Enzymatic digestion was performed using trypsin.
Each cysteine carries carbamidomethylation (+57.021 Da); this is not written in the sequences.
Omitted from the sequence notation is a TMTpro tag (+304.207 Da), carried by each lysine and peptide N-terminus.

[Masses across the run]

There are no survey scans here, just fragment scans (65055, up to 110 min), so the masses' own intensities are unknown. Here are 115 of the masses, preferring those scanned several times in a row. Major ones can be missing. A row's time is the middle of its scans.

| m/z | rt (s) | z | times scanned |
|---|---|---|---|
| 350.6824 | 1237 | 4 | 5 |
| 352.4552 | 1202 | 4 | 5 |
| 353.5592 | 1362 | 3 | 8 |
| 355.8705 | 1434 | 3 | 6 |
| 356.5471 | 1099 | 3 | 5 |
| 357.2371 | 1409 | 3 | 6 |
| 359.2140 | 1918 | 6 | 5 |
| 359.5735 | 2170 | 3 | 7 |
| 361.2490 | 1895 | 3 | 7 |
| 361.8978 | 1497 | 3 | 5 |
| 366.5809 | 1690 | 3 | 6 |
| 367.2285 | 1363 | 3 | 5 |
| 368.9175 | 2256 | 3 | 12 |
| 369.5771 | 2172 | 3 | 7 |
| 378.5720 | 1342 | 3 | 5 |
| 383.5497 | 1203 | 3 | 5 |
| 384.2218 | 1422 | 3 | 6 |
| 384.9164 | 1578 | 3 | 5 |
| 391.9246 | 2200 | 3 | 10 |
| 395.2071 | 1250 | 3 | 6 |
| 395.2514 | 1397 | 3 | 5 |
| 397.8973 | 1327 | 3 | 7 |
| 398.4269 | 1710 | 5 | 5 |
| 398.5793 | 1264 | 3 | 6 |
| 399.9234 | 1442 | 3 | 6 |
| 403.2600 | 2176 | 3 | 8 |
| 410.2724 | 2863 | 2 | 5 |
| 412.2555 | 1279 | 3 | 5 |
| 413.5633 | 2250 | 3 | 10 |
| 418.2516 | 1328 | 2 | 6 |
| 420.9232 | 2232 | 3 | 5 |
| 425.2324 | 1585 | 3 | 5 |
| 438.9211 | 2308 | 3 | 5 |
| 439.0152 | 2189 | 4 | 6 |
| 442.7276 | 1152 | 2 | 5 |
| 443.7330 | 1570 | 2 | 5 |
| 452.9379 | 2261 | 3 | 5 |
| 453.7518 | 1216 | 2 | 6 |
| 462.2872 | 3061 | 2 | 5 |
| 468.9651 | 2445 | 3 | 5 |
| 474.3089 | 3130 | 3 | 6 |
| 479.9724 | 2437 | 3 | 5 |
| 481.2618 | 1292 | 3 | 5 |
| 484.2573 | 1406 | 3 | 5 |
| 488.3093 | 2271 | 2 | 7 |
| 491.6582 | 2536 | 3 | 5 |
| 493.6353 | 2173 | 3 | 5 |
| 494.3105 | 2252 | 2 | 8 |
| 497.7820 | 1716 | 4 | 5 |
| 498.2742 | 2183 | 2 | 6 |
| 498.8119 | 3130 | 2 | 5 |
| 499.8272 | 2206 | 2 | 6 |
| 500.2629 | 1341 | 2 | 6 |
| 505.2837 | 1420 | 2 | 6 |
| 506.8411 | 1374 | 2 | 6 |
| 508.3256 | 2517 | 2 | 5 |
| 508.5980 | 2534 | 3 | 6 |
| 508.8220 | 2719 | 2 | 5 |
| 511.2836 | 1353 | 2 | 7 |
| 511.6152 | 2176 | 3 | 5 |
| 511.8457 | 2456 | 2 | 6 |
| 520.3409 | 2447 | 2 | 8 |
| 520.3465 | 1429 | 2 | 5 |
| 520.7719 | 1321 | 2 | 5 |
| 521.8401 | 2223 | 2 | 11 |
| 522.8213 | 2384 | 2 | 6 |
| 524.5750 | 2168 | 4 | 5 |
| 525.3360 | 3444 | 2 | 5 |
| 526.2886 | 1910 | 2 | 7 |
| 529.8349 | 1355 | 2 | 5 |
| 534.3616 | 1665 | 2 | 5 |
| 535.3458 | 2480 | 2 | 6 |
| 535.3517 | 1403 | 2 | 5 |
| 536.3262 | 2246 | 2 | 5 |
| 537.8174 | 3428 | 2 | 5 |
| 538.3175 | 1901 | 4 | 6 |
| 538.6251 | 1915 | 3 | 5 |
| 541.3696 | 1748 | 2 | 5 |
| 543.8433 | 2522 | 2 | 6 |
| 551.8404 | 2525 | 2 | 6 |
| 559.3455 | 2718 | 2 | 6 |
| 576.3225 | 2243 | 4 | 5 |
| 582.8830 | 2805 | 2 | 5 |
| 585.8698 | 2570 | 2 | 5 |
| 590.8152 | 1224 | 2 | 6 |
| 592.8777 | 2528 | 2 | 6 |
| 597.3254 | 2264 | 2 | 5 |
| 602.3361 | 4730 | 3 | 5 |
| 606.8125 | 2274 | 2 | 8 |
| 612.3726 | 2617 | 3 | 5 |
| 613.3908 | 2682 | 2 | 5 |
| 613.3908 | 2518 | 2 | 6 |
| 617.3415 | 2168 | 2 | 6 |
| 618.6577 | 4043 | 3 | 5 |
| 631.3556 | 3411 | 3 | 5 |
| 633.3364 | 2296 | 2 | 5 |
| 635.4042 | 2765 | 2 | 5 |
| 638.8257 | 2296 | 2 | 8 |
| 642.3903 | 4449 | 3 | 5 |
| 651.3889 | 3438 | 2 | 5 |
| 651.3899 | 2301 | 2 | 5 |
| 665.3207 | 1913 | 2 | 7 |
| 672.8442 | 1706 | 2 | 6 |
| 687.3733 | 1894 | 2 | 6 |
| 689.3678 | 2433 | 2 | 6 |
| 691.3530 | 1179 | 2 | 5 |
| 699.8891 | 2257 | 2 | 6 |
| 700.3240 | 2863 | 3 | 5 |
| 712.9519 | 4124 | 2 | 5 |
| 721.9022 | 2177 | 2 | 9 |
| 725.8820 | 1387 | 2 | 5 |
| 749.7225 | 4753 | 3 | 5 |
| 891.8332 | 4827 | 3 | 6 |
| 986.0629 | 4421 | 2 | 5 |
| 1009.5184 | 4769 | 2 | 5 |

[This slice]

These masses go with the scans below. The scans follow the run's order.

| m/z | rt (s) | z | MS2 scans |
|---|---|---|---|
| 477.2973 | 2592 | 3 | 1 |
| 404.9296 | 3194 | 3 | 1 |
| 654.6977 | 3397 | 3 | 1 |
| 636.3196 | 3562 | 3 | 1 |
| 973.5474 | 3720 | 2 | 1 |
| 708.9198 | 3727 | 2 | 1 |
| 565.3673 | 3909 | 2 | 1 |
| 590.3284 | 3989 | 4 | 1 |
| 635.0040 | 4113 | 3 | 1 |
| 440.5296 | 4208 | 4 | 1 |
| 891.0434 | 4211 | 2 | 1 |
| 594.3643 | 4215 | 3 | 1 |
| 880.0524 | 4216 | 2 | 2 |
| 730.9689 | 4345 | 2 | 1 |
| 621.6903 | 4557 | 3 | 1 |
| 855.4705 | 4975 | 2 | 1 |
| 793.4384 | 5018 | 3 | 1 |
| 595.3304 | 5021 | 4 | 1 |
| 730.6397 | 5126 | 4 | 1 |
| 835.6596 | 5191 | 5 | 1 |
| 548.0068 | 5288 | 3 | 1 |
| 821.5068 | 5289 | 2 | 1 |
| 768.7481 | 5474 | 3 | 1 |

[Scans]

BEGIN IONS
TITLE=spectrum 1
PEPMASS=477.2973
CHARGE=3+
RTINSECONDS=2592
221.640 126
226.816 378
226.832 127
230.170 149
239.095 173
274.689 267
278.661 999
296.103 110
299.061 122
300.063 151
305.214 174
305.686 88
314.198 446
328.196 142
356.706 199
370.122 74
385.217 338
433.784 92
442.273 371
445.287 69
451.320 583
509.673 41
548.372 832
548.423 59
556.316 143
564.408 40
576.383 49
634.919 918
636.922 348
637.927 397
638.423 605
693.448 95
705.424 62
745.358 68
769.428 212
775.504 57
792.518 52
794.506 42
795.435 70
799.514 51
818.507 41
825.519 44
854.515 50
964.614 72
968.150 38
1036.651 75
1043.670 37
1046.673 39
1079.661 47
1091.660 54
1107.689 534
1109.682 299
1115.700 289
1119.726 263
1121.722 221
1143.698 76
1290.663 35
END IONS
Peak labels: b1(2+) (221.640), y2(2+) (274.689), b2(2+) (278.661), cleaved tag (305.214), b3(2+) (328.196), b4(2+) (356.706), b5(2+) (385.217), b1 (442.273), y1 (451.320), y2 (548.372), b2 (556.316), b5 (769.428), y5 (775.504)
Suggested sequence: HNVGGLPK - confident

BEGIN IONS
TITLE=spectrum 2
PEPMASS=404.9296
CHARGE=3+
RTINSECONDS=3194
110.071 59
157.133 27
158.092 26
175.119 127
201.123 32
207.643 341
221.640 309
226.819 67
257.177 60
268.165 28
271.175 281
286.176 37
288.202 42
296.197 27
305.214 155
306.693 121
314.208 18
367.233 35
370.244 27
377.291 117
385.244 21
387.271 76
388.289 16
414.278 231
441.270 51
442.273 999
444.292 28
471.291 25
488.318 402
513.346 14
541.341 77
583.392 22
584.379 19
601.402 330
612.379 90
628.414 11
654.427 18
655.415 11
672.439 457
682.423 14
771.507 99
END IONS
Peak labels: immonium H (110.071), y1-NH3 (158.092), y1 (175.119), int TV (201.123), b1(2+) (221.640), int AIT-H2O (268.165), b2(2+) (271.175), int AIT (286.176), y2 (288.202), int ITV-H2O (296.197), cleaved tag (305.214), b3(2+) (306.693), int ITV (314.208), y3-NH3 (370.244), int VAIT (385.244), y3 (387.271), a1 (414.278), b1 (442.273), y4-NH3 (471.291), y4 (488.318), a2 (513.346), b2 (541.341), y5-H2O (583.392), a3 (584.379), y5 (601.402), b3 (612.379), y6-H2O (654.427), y6-NH3 (655.415), y6 (672.439), y7 (771.507)
Suggested sequence: HVAITVLR - leaning; or HVALTVLR - doubtful
These differ only by I and L, which have the same mass.

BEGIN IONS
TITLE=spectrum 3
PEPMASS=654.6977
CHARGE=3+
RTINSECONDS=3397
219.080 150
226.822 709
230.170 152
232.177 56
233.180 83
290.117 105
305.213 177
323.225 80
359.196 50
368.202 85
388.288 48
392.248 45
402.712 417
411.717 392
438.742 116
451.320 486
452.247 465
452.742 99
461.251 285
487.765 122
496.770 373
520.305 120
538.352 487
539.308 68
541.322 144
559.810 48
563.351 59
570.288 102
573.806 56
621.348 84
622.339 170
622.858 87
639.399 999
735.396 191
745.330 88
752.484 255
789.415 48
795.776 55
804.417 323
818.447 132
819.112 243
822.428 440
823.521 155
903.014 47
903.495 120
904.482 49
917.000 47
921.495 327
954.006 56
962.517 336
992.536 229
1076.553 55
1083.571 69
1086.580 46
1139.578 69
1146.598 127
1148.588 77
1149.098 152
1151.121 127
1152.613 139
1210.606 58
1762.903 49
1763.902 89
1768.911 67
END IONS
Peak labels: int AM(ox)A (290.117), cleaved tag (305.213), b1 (392.248), y1 (451.320), b2 (520.305), y2 (538.352), b3 (621.348), y3 (639.399), b4 (735.396), y4 (752.484), b5-H2O (804.417), b5 (822.428), y5 (823.521), b6 (921.495), b7 (992.536), b8 (1139.578), b9 (1210.606)
Suggested sequence: SQTNSVAM(ox)AITSK - confident

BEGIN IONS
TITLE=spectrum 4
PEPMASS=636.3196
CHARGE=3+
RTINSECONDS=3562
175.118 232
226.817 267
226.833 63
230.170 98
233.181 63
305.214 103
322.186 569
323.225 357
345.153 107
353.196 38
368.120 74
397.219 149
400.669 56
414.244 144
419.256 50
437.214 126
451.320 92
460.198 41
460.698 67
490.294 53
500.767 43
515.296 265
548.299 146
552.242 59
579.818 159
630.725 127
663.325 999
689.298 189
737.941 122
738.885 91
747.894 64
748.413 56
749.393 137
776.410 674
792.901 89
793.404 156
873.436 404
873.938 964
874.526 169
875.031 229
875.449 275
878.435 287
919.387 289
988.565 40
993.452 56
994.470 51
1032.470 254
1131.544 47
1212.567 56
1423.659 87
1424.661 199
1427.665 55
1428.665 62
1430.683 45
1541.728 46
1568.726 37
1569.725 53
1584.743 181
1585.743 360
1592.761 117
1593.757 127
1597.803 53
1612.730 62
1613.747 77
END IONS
Peak labels: y1 (175.118), cleaved tag (305.214), y2 (322.186), y5(2+) (345.153), int HDD (368.120), y6-H2O(2+) (400.669), b2 (419.256), y3 (437.214), y7(2+) (460.198), b3 (548.299), y4 (552.242), b4 (663.325), y5 (689.298), a5 (748.413), b5 (776.410), y7 (919.387), b7 (988.565), y8 (1032.470), y9 (1131.544)
Suggested sequence: GGEDLVLTEHDDFR - confident

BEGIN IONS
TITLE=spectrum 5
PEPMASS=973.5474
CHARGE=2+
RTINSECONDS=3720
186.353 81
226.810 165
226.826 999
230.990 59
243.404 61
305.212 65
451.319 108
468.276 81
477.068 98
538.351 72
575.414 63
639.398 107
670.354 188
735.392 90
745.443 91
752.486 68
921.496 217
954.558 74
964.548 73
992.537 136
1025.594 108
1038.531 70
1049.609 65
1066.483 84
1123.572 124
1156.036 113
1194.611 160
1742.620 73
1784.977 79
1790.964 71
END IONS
Compared with scan 3, this peptide measures about 15.99 Da lighter. Recurring here: that scan's b4, b6, b7, y1, y2, y3 and y4. Moved by the same mass: scan 3's b8 to 1123.572, b9 to 1194.611.
Peak labels: cleaved tag (305.212), y1 (451.319), y2 (538.351), y3 (639.398), b4 (735.392), y4 (752.486), b6 (921.496), y6 (954.558), precursor-H2O(2+) (964.548), b7 (992.537), y7 (1025.594), b8 (1123.572), b9 (1194.611)
Suggested sequence: SQTNSVAMAITSK - confident

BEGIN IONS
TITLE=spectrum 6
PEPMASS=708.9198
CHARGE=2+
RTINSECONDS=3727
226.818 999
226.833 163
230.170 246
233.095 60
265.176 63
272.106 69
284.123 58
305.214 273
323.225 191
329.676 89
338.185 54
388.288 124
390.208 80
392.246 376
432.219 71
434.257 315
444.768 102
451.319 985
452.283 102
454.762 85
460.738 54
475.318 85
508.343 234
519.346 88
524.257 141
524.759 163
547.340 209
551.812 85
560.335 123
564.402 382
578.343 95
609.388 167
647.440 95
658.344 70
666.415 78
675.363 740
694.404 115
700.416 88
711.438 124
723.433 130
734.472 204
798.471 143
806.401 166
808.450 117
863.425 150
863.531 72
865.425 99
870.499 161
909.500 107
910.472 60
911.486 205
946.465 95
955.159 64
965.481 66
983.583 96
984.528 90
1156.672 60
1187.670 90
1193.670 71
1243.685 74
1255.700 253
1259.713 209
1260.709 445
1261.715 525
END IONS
Peak labels: cleaved tag (305.214), b1 (434.257), y1 (451.319), y2 (508.343), a2 (519.346), b2 (547.340), y3 (609.388), a3 (666.415), b3 (694.404), y4 (723.433), b4 (808.450), y5 (870.499), b5 (909.500), y6 (983.583)
Suggested sequence: ELFNTGK - confident
Apparently also in the isolation window: SPADMGTTMQSM(ox)LK/3 at m/z 708.03, with b3 (560.335), y2 (564.402), b4 (675.363), y3 (711.438), y4 (798.471), b5 (806.401), b6 (863.425)

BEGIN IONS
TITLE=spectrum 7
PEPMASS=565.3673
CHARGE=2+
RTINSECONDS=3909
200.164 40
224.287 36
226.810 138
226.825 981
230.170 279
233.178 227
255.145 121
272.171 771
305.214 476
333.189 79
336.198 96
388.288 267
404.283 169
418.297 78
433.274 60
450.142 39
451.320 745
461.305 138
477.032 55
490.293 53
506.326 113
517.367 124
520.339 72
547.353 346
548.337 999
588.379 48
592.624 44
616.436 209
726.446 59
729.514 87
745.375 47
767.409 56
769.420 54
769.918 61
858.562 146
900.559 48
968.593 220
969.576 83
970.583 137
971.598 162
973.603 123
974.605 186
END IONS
Peak labels: y2-NH3 (255.145), y2 (272.171), cleaved tag (305.214), b1 (404.283), b2 (517.367), b3 (616.436), y6 (726.446), b4 (729.514), b5 (858.562)
Suggested sequence: VIVLEPR - leaning; or VLVLEPR - doubtful
These differ only by I and L, which have the same mass.

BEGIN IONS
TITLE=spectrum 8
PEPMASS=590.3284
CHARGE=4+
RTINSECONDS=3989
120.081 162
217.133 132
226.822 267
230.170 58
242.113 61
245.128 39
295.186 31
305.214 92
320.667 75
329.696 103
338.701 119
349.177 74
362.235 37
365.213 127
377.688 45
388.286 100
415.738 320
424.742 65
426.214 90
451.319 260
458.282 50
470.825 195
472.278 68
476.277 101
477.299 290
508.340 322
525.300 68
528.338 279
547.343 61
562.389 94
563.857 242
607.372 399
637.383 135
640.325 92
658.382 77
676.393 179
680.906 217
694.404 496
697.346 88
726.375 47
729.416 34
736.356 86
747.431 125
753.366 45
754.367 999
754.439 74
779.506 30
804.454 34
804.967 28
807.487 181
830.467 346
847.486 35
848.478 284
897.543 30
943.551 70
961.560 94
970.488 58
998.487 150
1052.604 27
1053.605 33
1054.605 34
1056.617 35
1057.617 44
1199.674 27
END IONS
Peak labels: immonium F (120.081), cleaved tag (305.214), b1 (362.235), y1 (451.319), y3(2+) (470.825), b2 (525.300), y4(2+) (528.338), y5(2+) (563.857), y6(2+) (607.372), b3 (640.325), y7(2+) (680.906), b4 (697.346), a5 (726.375), b5-H2O (736.356), b5 (754.367), y8(2+) (754.439), a7 (970.488), b7 (998.487)
Suggested sequence: GYDGGPFFSADGKK - confident
Apparently also in the isolation window: GNLSATIIGEGK/3 at m/z 590.02, with b2 (476.277), y2 (508.340), y3 (637.383), b4 (676.393), y4 (694.404), b5 (747.431), y5 (807.487), b6 (848.478), b7 (961.560)

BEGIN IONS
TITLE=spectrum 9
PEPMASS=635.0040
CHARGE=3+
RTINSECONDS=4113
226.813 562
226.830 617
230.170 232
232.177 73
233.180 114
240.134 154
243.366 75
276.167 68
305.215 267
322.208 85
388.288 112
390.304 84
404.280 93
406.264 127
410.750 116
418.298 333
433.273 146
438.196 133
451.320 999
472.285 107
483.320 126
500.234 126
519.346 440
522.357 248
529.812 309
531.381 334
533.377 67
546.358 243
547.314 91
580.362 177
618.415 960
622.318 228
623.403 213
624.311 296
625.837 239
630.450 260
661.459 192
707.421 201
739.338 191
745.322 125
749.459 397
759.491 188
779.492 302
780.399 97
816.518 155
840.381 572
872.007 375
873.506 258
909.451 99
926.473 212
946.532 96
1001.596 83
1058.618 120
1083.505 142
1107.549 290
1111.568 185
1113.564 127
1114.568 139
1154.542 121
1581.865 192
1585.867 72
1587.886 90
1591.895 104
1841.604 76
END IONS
Peak labels: y2 (276.167), cleaved tag (305.215), b1 (406.264), b2 (519.346), b3 (618.415), y5 (624.311), y6 (739.338), b4 (749.459), y7 (840.381), b7-H2O (946.532), y10 (1083.505), y11 (1154.542)
Suggested sequence: TIVMAGSVTDNFSTR - confident

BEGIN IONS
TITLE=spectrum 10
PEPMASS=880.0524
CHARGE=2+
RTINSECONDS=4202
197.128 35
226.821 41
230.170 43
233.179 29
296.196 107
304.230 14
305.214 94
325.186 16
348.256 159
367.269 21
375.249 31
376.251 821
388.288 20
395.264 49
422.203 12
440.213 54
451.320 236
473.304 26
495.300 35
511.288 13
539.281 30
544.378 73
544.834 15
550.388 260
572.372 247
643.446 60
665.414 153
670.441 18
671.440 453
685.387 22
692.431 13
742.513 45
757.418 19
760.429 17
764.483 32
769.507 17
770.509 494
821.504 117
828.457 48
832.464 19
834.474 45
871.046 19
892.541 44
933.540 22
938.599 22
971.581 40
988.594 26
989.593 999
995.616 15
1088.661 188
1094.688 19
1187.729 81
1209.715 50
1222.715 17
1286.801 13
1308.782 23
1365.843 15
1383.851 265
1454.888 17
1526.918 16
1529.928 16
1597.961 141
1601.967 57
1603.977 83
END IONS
Peak labels: int PV (197.128), int PVV (296.196), cleaved tag (305.214), int VPAG (325.186), a1 (348.256), b1 (376.251), int PVVV (395.264), int PAGVD (440.213), y1 (451.320), b2 (473.304), y7(2+) (495.300), int PAGVDV (539.281), a3 (544.378), y8(2+) (544.834), y2 (550.388), b3 (572.372), a4 (643.446), y3 (665.414), b4 (671.440), y11(2+) (692.431), a5 (742.513), y4 (764.483), b5 (770.509), y5 (821.504), precursor-H2O(2+) (871.046), y6 (892.541), b7 (938.599), y7-H2O (971.581), y7 (989.593), b8 (995.616), y8 (1088.661), b9 (1094.688), y9 (1187.729), b10 (1209.715), y10 (1286.801), b11 (1308.782), y11-H2O (1365.843), y11 (1383.851)
Suggested sequence: APVVVPAGVDVK - confident

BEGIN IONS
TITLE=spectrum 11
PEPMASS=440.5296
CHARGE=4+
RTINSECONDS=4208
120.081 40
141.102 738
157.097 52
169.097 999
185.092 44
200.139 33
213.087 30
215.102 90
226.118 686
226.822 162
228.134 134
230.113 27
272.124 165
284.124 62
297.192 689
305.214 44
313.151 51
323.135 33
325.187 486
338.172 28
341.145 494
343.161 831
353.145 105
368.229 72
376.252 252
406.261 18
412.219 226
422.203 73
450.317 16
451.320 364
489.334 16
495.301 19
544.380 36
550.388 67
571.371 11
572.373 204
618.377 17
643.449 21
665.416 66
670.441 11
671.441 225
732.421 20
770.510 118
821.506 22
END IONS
Same neutral mass as scan 10, in a different charge state and at about the same time. Recurring here: that scan's b3, b4, b5, y1, y2, y3, y5 and y7(2+).
Peak labels: cleaved tag (305.214), b1 (376.252), y1 (451.320), y7(2+) (495.301), a3 (544.380), y2 (550.388), b3 (572.373), a4 (643.449), y3 (665.416), b4 (671.441), b5 (770.510), y5 (821.506)
Suggested sequence: APVVVPAGVDVK - confident

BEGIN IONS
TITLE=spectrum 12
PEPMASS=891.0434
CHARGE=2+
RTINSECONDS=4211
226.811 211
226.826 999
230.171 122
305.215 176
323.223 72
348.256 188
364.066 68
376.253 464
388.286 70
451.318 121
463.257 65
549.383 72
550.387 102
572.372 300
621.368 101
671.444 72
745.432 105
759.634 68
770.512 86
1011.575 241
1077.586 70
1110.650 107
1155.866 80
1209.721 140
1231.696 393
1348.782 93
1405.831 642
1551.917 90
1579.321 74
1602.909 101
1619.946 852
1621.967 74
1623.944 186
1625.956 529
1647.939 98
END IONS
Against scan 10, the neutral mass is about 21.98 Da heavier. The peaks in common include that scan's b1, b3, b4, b5, y1 and y2. Shifted by that mass: that scan's b10 to 1231.696, y7 to 1011.575, y8 to 1110.650, y9 to 1209.721, y11 to 1405.831.
Peak labels: cleaved tag (305.215), a1 (348.256), b1 (376.253), y1 (451.318), y2 (550.387), b3 (572.372), b4 (671.444), b5 (770.512), y7 (1011.575), y8 (1110.650), y9 (1209.721), b10 (1231.696), y11 (1405.831)
Suggested sequence: APVVVPAGVDVK + a sodium ion in place of a proton (+21.982 Da) (site open) - fairly confident

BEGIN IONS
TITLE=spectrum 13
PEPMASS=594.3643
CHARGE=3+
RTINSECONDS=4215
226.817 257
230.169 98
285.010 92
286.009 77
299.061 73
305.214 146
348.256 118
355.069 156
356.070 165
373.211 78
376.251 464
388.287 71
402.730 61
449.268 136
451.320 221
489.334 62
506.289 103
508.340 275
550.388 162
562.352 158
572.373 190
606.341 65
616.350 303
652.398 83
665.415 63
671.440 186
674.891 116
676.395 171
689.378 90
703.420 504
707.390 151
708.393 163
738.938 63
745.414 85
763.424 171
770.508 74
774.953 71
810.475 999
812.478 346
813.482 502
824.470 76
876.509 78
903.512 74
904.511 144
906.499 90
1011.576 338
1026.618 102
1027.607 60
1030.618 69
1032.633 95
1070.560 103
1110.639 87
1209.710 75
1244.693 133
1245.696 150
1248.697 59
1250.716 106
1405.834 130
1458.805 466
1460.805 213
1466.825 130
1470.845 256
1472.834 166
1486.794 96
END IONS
Same neutral mass as scan 12, at another charge and at about the same time. Shared peaks include that scan's b4, b5, y1, y2, y7, y8, y9 and y11.
Peak labels: cleaved tag (305.214), a1 (348.256), b1 (376.251), y1 (451.320), y7(2+) (506.289), y2 (550.388), b3 (572.373), b4 (671.440), y11(2+) (703.420), b5 (770.508), y7 (1011.576), y8 (1110.639), y9 (1209.710), y11 (1405.834)
Suggested sequence: APVVVPAGVDVK, carrying a sodium ion in place of a proton (+21.982 Da) at an undetermined site - fairly confident

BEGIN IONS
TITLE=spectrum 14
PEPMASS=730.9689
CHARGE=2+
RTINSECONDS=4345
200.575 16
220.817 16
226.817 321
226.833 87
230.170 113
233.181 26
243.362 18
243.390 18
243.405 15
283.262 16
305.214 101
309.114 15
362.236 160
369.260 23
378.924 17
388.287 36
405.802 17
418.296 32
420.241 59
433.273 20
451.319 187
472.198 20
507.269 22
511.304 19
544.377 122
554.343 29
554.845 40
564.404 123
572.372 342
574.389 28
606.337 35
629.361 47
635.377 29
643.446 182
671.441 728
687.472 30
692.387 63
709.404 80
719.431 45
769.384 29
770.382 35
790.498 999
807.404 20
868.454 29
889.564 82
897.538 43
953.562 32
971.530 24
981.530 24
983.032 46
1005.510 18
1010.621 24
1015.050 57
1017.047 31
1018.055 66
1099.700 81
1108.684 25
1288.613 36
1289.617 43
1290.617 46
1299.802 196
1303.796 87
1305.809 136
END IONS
Peak labels: no assignments
Suggested sequence: unknown

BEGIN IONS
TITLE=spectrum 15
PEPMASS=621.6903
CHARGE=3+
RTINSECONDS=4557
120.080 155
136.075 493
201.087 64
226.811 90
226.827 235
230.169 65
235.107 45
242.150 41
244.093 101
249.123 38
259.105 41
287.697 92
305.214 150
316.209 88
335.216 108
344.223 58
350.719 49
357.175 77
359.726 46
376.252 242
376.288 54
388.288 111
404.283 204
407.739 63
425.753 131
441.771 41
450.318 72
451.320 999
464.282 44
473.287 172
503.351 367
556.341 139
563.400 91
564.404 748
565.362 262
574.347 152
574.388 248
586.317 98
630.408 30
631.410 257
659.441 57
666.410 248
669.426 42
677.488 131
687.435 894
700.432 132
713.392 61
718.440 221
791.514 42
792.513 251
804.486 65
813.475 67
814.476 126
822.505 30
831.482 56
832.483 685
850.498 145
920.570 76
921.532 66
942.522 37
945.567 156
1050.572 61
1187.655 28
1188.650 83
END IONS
Peak labels: immonium F (120.080), immonium Y (136.075), int AE (201.087), int YA (235.107), int FT (249.123), cleaved tag (305.214), b1 (376.252), y1 (451.320), b3-H2O (556.341), y2 (565.362), b3 (574.347), a4 (659.441), y3 (666.410), b4-H2O (669.426), b4 (687.435), y4 (813.475), a5 (822.505), b5-H2O (832.483), b5 (850.498), b6 (921.532), y5 (942.522), b7 (1050.572)
Suggested sequence: APTLYAEFTNK - confident

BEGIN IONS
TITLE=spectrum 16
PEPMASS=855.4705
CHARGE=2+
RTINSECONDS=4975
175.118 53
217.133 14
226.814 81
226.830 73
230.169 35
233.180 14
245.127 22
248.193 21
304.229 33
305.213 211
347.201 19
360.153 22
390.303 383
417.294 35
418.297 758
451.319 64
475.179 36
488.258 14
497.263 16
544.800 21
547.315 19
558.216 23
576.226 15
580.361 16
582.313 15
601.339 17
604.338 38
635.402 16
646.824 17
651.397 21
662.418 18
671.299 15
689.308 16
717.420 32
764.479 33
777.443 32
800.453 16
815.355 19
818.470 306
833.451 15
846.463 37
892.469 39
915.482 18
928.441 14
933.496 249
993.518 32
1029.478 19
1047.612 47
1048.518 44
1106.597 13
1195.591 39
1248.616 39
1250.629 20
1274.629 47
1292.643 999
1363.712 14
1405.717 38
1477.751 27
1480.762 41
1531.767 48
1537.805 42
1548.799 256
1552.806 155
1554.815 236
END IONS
Peak labels: y1 (175.118), int PF-CO (217.133), int PF (245.127), cleaved tag (305.213), y3 (347.201), int PFD (360.153), a1 (390.303), b1 (418.297), int PFDD (475.179), y5 (547.315), int PFDDT (576.226), y6 (604.338), y12(2+) (646.824), b3 (662.418), int PFDDTL (689.308), y7 (717.420), b4 (777.443), y8-H2O (800.453), y8 (818.470), precursor-H2O(2+) (846.463), b5 (892.469), y9-H2O (915.482), y9 (933.496), b6 (993.518), y10 (1048.518), b7 (1106.597), y11 (1195.591), y12-H2O (1274.629), y12 (1292.643)
Suggested sequence: IPFDDTLGSLTAR - confident

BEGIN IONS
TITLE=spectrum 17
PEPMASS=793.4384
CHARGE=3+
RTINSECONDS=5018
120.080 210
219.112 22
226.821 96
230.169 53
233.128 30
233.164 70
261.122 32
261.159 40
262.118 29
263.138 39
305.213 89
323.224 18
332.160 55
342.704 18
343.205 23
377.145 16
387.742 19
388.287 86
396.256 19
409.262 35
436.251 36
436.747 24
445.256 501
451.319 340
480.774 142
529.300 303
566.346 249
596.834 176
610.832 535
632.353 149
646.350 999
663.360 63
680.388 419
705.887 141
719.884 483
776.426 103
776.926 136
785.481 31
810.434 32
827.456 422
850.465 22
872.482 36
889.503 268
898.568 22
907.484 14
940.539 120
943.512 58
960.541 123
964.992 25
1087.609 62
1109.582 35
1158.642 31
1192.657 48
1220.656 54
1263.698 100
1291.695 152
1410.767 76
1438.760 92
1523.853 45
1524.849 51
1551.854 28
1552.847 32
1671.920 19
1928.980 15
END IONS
Peak labels: immonium F (120.080), int AF (219.112), int PY-CO (233.128), int FL-CO (233.164), int PY (261.122), int FL (261.159), int FN (262.118), cleaved tag (305.213), b3(2+) (323.224), int APY (332.160), int FND (377.145), b4(2+) (387.742), b5-H2O(2+) (436.251), b5-NH3(2+) (436.747), b5(2+) (445.256), y1 (451.319), b6(2+) (480.774), b7(2+) (529.300), y2 (566.346), b8(2+) (610.832), b9(2+) (646.350), y3-NH3 (663.360), y3 (680.388), b10(2+) (719.884), b11(2+) (776.426), b11(2+) 13C (776.926), y4-NH3 (810.434), y4 (827.456), b5-NH3 (872.482), b5 (889.503), y5 (940.539), b6-NH3 (943.512), b6 (960.541), y6 (1087.609), y7 (1158.642), a8 (1192.657), b8 (1220.656), a9 (1263.698), b9 (1291.695), a10 (1410.767), b10 (1438.760), a11 (1523.853), a11 13C (1524.849), b11 (1551.854), b11 13C (1552.847)
Suggested sequence: RIAEDAPYAFLFNDK - confident

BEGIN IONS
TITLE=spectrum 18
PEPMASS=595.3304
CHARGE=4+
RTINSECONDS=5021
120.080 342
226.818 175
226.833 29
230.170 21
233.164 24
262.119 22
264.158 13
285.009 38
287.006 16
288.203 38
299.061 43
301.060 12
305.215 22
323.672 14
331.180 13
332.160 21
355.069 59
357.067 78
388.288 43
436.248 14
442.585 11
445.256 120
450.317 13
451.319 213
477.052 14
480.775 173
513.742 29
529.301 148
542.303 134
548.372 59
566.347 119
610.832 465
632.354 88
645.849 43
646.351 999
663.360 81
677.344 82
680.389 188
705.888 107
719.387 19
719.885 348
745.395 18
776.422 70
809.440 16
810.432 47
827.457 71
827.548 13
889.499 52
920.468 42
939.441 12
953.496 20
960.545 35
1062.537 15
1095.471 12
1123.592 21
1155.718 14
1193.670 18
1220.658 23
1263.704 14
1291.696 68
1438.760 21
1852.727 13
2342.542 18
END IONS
Same neutral mass as scan 17, at another charge and at about the same time. Recurring here: that scan's b9(2+), b10, b10(2+), b11(2+), y1, y2, y3 and y4.
Peak labels: immonium F (120.080), int FN (262.119), cleaved tag (305.215), int APY (332.160), b5-H2O(2+) (436.248), b5(2+) (445.256), y1 (451.319), b6(2+) (480.775), b7(2+) (529.301), y2 (566.347), b8(2+) (610.832), b9(2+) (646.351), y3-NH3 (663.360), y3 (680.389), b10(2+) (719.885), b11(2+) (776.422), y4-H2O (809.440), y4-NH3 (810.432), y4 (827.457), b5 (889.499), b6 (960.545), b8 (1220.658), a9 (1263.704), b9 (1291.696), b10 (1438.760)
Suggested sequence: RIAEDAPYAFLFNDK - confident

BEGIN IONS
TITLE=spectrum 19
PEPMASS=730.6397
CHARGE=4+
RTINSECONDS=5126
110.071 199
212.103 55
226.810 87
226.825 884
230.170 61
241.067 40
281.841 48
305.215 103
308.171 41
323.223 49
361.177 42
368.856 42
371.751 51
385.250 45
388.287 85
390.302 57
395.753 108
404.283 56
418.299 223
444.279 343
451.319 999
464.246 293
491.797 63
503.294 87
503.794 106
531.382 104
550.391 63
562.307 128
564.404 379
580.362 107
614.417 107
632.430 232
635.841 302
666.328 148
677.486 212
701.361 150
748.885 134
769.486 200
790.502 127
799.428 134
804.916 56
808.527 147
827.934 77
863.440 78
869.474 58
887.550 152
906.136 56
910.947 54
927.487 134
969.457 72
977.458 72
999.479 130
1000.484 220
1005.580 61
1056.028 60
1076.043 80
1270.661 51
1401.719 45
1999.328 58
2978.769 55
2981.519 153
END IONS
Peak labels: immonium H (110.071), cleaved tag (305.215), a1 (390.302), y4(2+) (395.753), b1 (418.299), y5(2+) (444.279), y1 (451.319), b5(2+) (464.246), b7(2+) (562.307), y2 (580.362), b8(2+) (635.841), b9(2+) (701.361), y4 (790.502), b4 (799.428), b12(2+) (827.934), y5 (887.550), b5 (927.487), b9 (1401.719)
Suggested sequence: LDEHQPVFMPVGAFCPPLEK - confident

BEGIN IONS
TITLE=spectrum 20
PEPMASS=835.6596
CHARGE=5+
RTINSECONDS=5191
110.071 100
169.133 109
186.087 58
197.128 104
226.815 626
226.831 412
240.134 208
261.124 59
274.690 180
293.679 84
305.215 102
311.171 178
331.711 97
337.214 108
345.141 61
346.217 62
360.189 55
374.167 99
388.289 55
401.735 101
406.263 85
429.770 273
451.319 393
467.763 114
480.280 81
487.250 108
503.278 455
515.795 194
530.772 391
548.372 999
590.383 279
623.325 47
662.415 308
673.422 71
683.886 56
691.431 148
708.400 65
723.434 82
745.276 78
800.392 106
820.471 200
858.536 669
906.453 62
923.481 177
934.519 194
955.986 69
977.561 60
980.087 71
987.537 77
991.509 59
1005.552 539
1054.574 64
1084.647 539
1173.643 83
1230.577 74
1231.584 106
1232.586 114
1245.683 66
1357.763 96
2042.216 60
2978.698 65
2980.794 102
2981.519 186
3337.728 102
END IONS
Peak labels: int PV-CO (169.133), int NA (186.087), int PV (197.128), int APA (240.134), int PY (261.124), y2(2+) (274.690), cleaved tag (305.215), int PVN (311.171), y3(2+) (331.711), int TEN (345.141), int PYV (360.189), int TSGQ (374.167), b1 (406.263), y5(2+) (429.770), y1 (451.319), y2 (548.372), b3 (590.383), y3 (662.415), b4-H2O (673.422), b4 (691.431), b5 (820.471), y5 (858.536), b6 (934.519), a7 (977.561), b7-H2O (987.537), b7 (1005.552), b9 (1173.643), b11 (1357.763)
Suggested sequence: TIATENAPAAIGPYVQGVDLGNM(ox)IITSGQIPVNPK - fairly confident

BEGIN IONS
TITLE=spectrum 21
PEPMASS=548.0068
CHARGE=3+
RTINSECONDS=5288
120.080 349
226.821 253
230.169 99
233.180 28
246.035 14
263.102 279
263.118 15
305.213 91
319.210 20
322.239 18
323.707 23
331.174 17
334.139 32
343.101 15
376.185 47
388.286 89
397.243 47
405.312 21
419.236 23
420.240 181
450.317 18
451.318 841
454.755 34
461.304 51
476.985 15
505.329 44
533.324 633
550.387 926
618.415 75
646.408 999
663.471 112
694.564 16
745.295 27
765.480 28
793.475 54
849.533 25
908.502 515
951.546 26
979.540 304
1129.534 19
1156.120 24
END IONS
Peak labels: immonium F (120.080), int FD (263.102), cleaved tag (305.213), int FDA (334.139), int LFD (376.185), b1 (420.240), y1 (451.318), a2 (505.329), b2 (533.324), y2 (550.387), a3 (618.415), b3 (646.408), y3 (663.471), a4 (765.480), b4 (793.475), y5 (849.533), b5 (908.502), a6 (951.546), b6 (979.540)
Suggested sequence: DLLFDAIVK - confident

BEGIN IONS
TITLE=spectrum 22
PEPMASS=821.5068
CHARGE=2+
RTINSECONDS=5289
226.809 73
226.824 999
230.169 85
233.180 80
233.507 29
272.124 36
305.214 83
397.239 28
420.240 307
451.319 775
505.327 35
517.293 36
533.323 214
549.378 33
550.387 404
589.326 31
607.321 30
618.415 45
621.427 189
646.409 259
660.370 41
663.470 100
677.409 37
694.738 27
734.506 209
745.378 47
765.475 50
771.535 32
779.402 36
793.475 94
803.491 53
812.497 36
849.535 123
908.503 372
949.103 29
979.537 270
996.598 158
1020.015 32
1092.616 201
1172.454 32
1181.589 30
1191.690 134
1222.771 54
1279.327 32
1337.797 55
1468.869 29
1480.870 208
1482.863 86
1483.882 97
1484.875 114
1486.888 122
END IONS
Same neutral mass as scan 21, at another charge and at about the same time. Shared peaks include scan 21's b3, b4, b5, b6, y1, y2, y3 and y5.
Peak labels: cleaved tag (305.214), b1 (420.240), y1 (451.319), a2 (505.327), b2 (533.323), y2 (550.387), a3 (618.415), b3 (646.409), y3 (663.470), y4 (734.506), a4 (765.475), b4 (793.475), precursor-H2O(2+) (812.497), y5 (849.535), b5 (908.503), b6 (979.537), y6 (996.598), b7 (1092.616), b8 (1191.690), y8 (1222.771)
Suggested sequence: DLLFDAIVK - confident

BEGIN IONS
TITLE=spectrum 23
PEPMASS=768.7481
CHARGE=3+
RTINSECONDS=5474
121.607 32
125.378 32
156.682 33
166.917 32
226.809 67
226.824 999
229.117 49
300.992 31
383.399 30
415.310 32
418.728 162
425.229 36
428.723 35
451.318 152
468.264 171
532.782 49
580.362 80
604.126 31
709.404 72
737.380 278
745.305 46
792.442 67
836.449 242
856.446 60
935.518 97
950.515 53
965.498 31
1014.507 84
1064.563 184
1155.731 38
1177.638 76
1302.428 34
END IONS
Peak labels: y4(2+) (428.723), y1 (451.318), y2 (580.362), y3 (709.404), b4 (737.380), y4-CH4SO (792.442), b5 (836.449), y4 (856.446), b6 (935.518), y6-CH4SO (950.515), y6 (1014.507), b7 (1064.563), b8 (1177.638)
Suggested sequence: SVMDVVELISAM(ox)EEK - confident

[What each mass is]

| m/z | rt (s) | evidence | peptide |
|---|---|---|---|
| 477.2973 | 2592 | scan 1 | HNVGGLPK |
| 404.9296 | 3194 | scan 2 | HVAITVLR (I or L uncertain) |
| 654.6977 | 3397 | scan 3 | SQTNSVAM(ox)AITSK |
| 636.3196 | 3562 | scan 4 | GGEDLVLTEHDDFR |
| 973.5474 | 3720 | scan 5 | SQTNSVAMAITSK |
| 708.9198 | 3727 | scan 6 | ELFNTGK |
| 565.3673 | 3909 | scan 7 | VIVLEPR (I or L uncertain) |
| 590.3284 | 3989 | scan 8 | GYDGGPFFSADGKK |
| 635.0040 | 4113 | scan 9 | TIVMAGSVTDNFSTR |
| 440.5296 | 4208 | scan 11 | APVVVPAGVDVK |
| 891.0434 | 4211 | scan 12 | APVVVPAGVDVK plus a sodium ion in place of a proton (+21.982 Da), site not determined |
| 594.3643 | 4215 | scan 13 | APVVVPAGVDVK with a sodium ion in place of a proton (+21.982 Da) (unlocalised) |
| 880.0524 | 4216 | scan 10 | APVVVPAGVDVK |
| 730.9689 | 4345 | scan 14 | unlabelled |
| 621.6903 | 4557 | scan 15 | APTLYAEFTNK |
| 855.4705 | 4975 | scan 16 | IPFDDTLGSLTAR |
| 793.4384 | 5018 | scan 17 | RIAEDAPYAFLFNDK |
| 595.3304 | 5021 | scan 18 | RIAEDAPYAFLFNDK |
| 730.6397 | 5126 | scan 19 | LDEHQPVFMPVGAFCPPLEK |
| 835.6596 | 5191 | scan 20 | TIATENAPAAIGPYVQGVDLGNM(ox)IITSGQIPVNPK |
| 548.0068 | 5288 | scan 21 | DLLFDAIVK |
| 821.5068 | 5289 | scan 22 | DLLFDAIVK |
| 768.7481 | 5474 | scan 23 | SVMDVVELISAM(ox)EEK |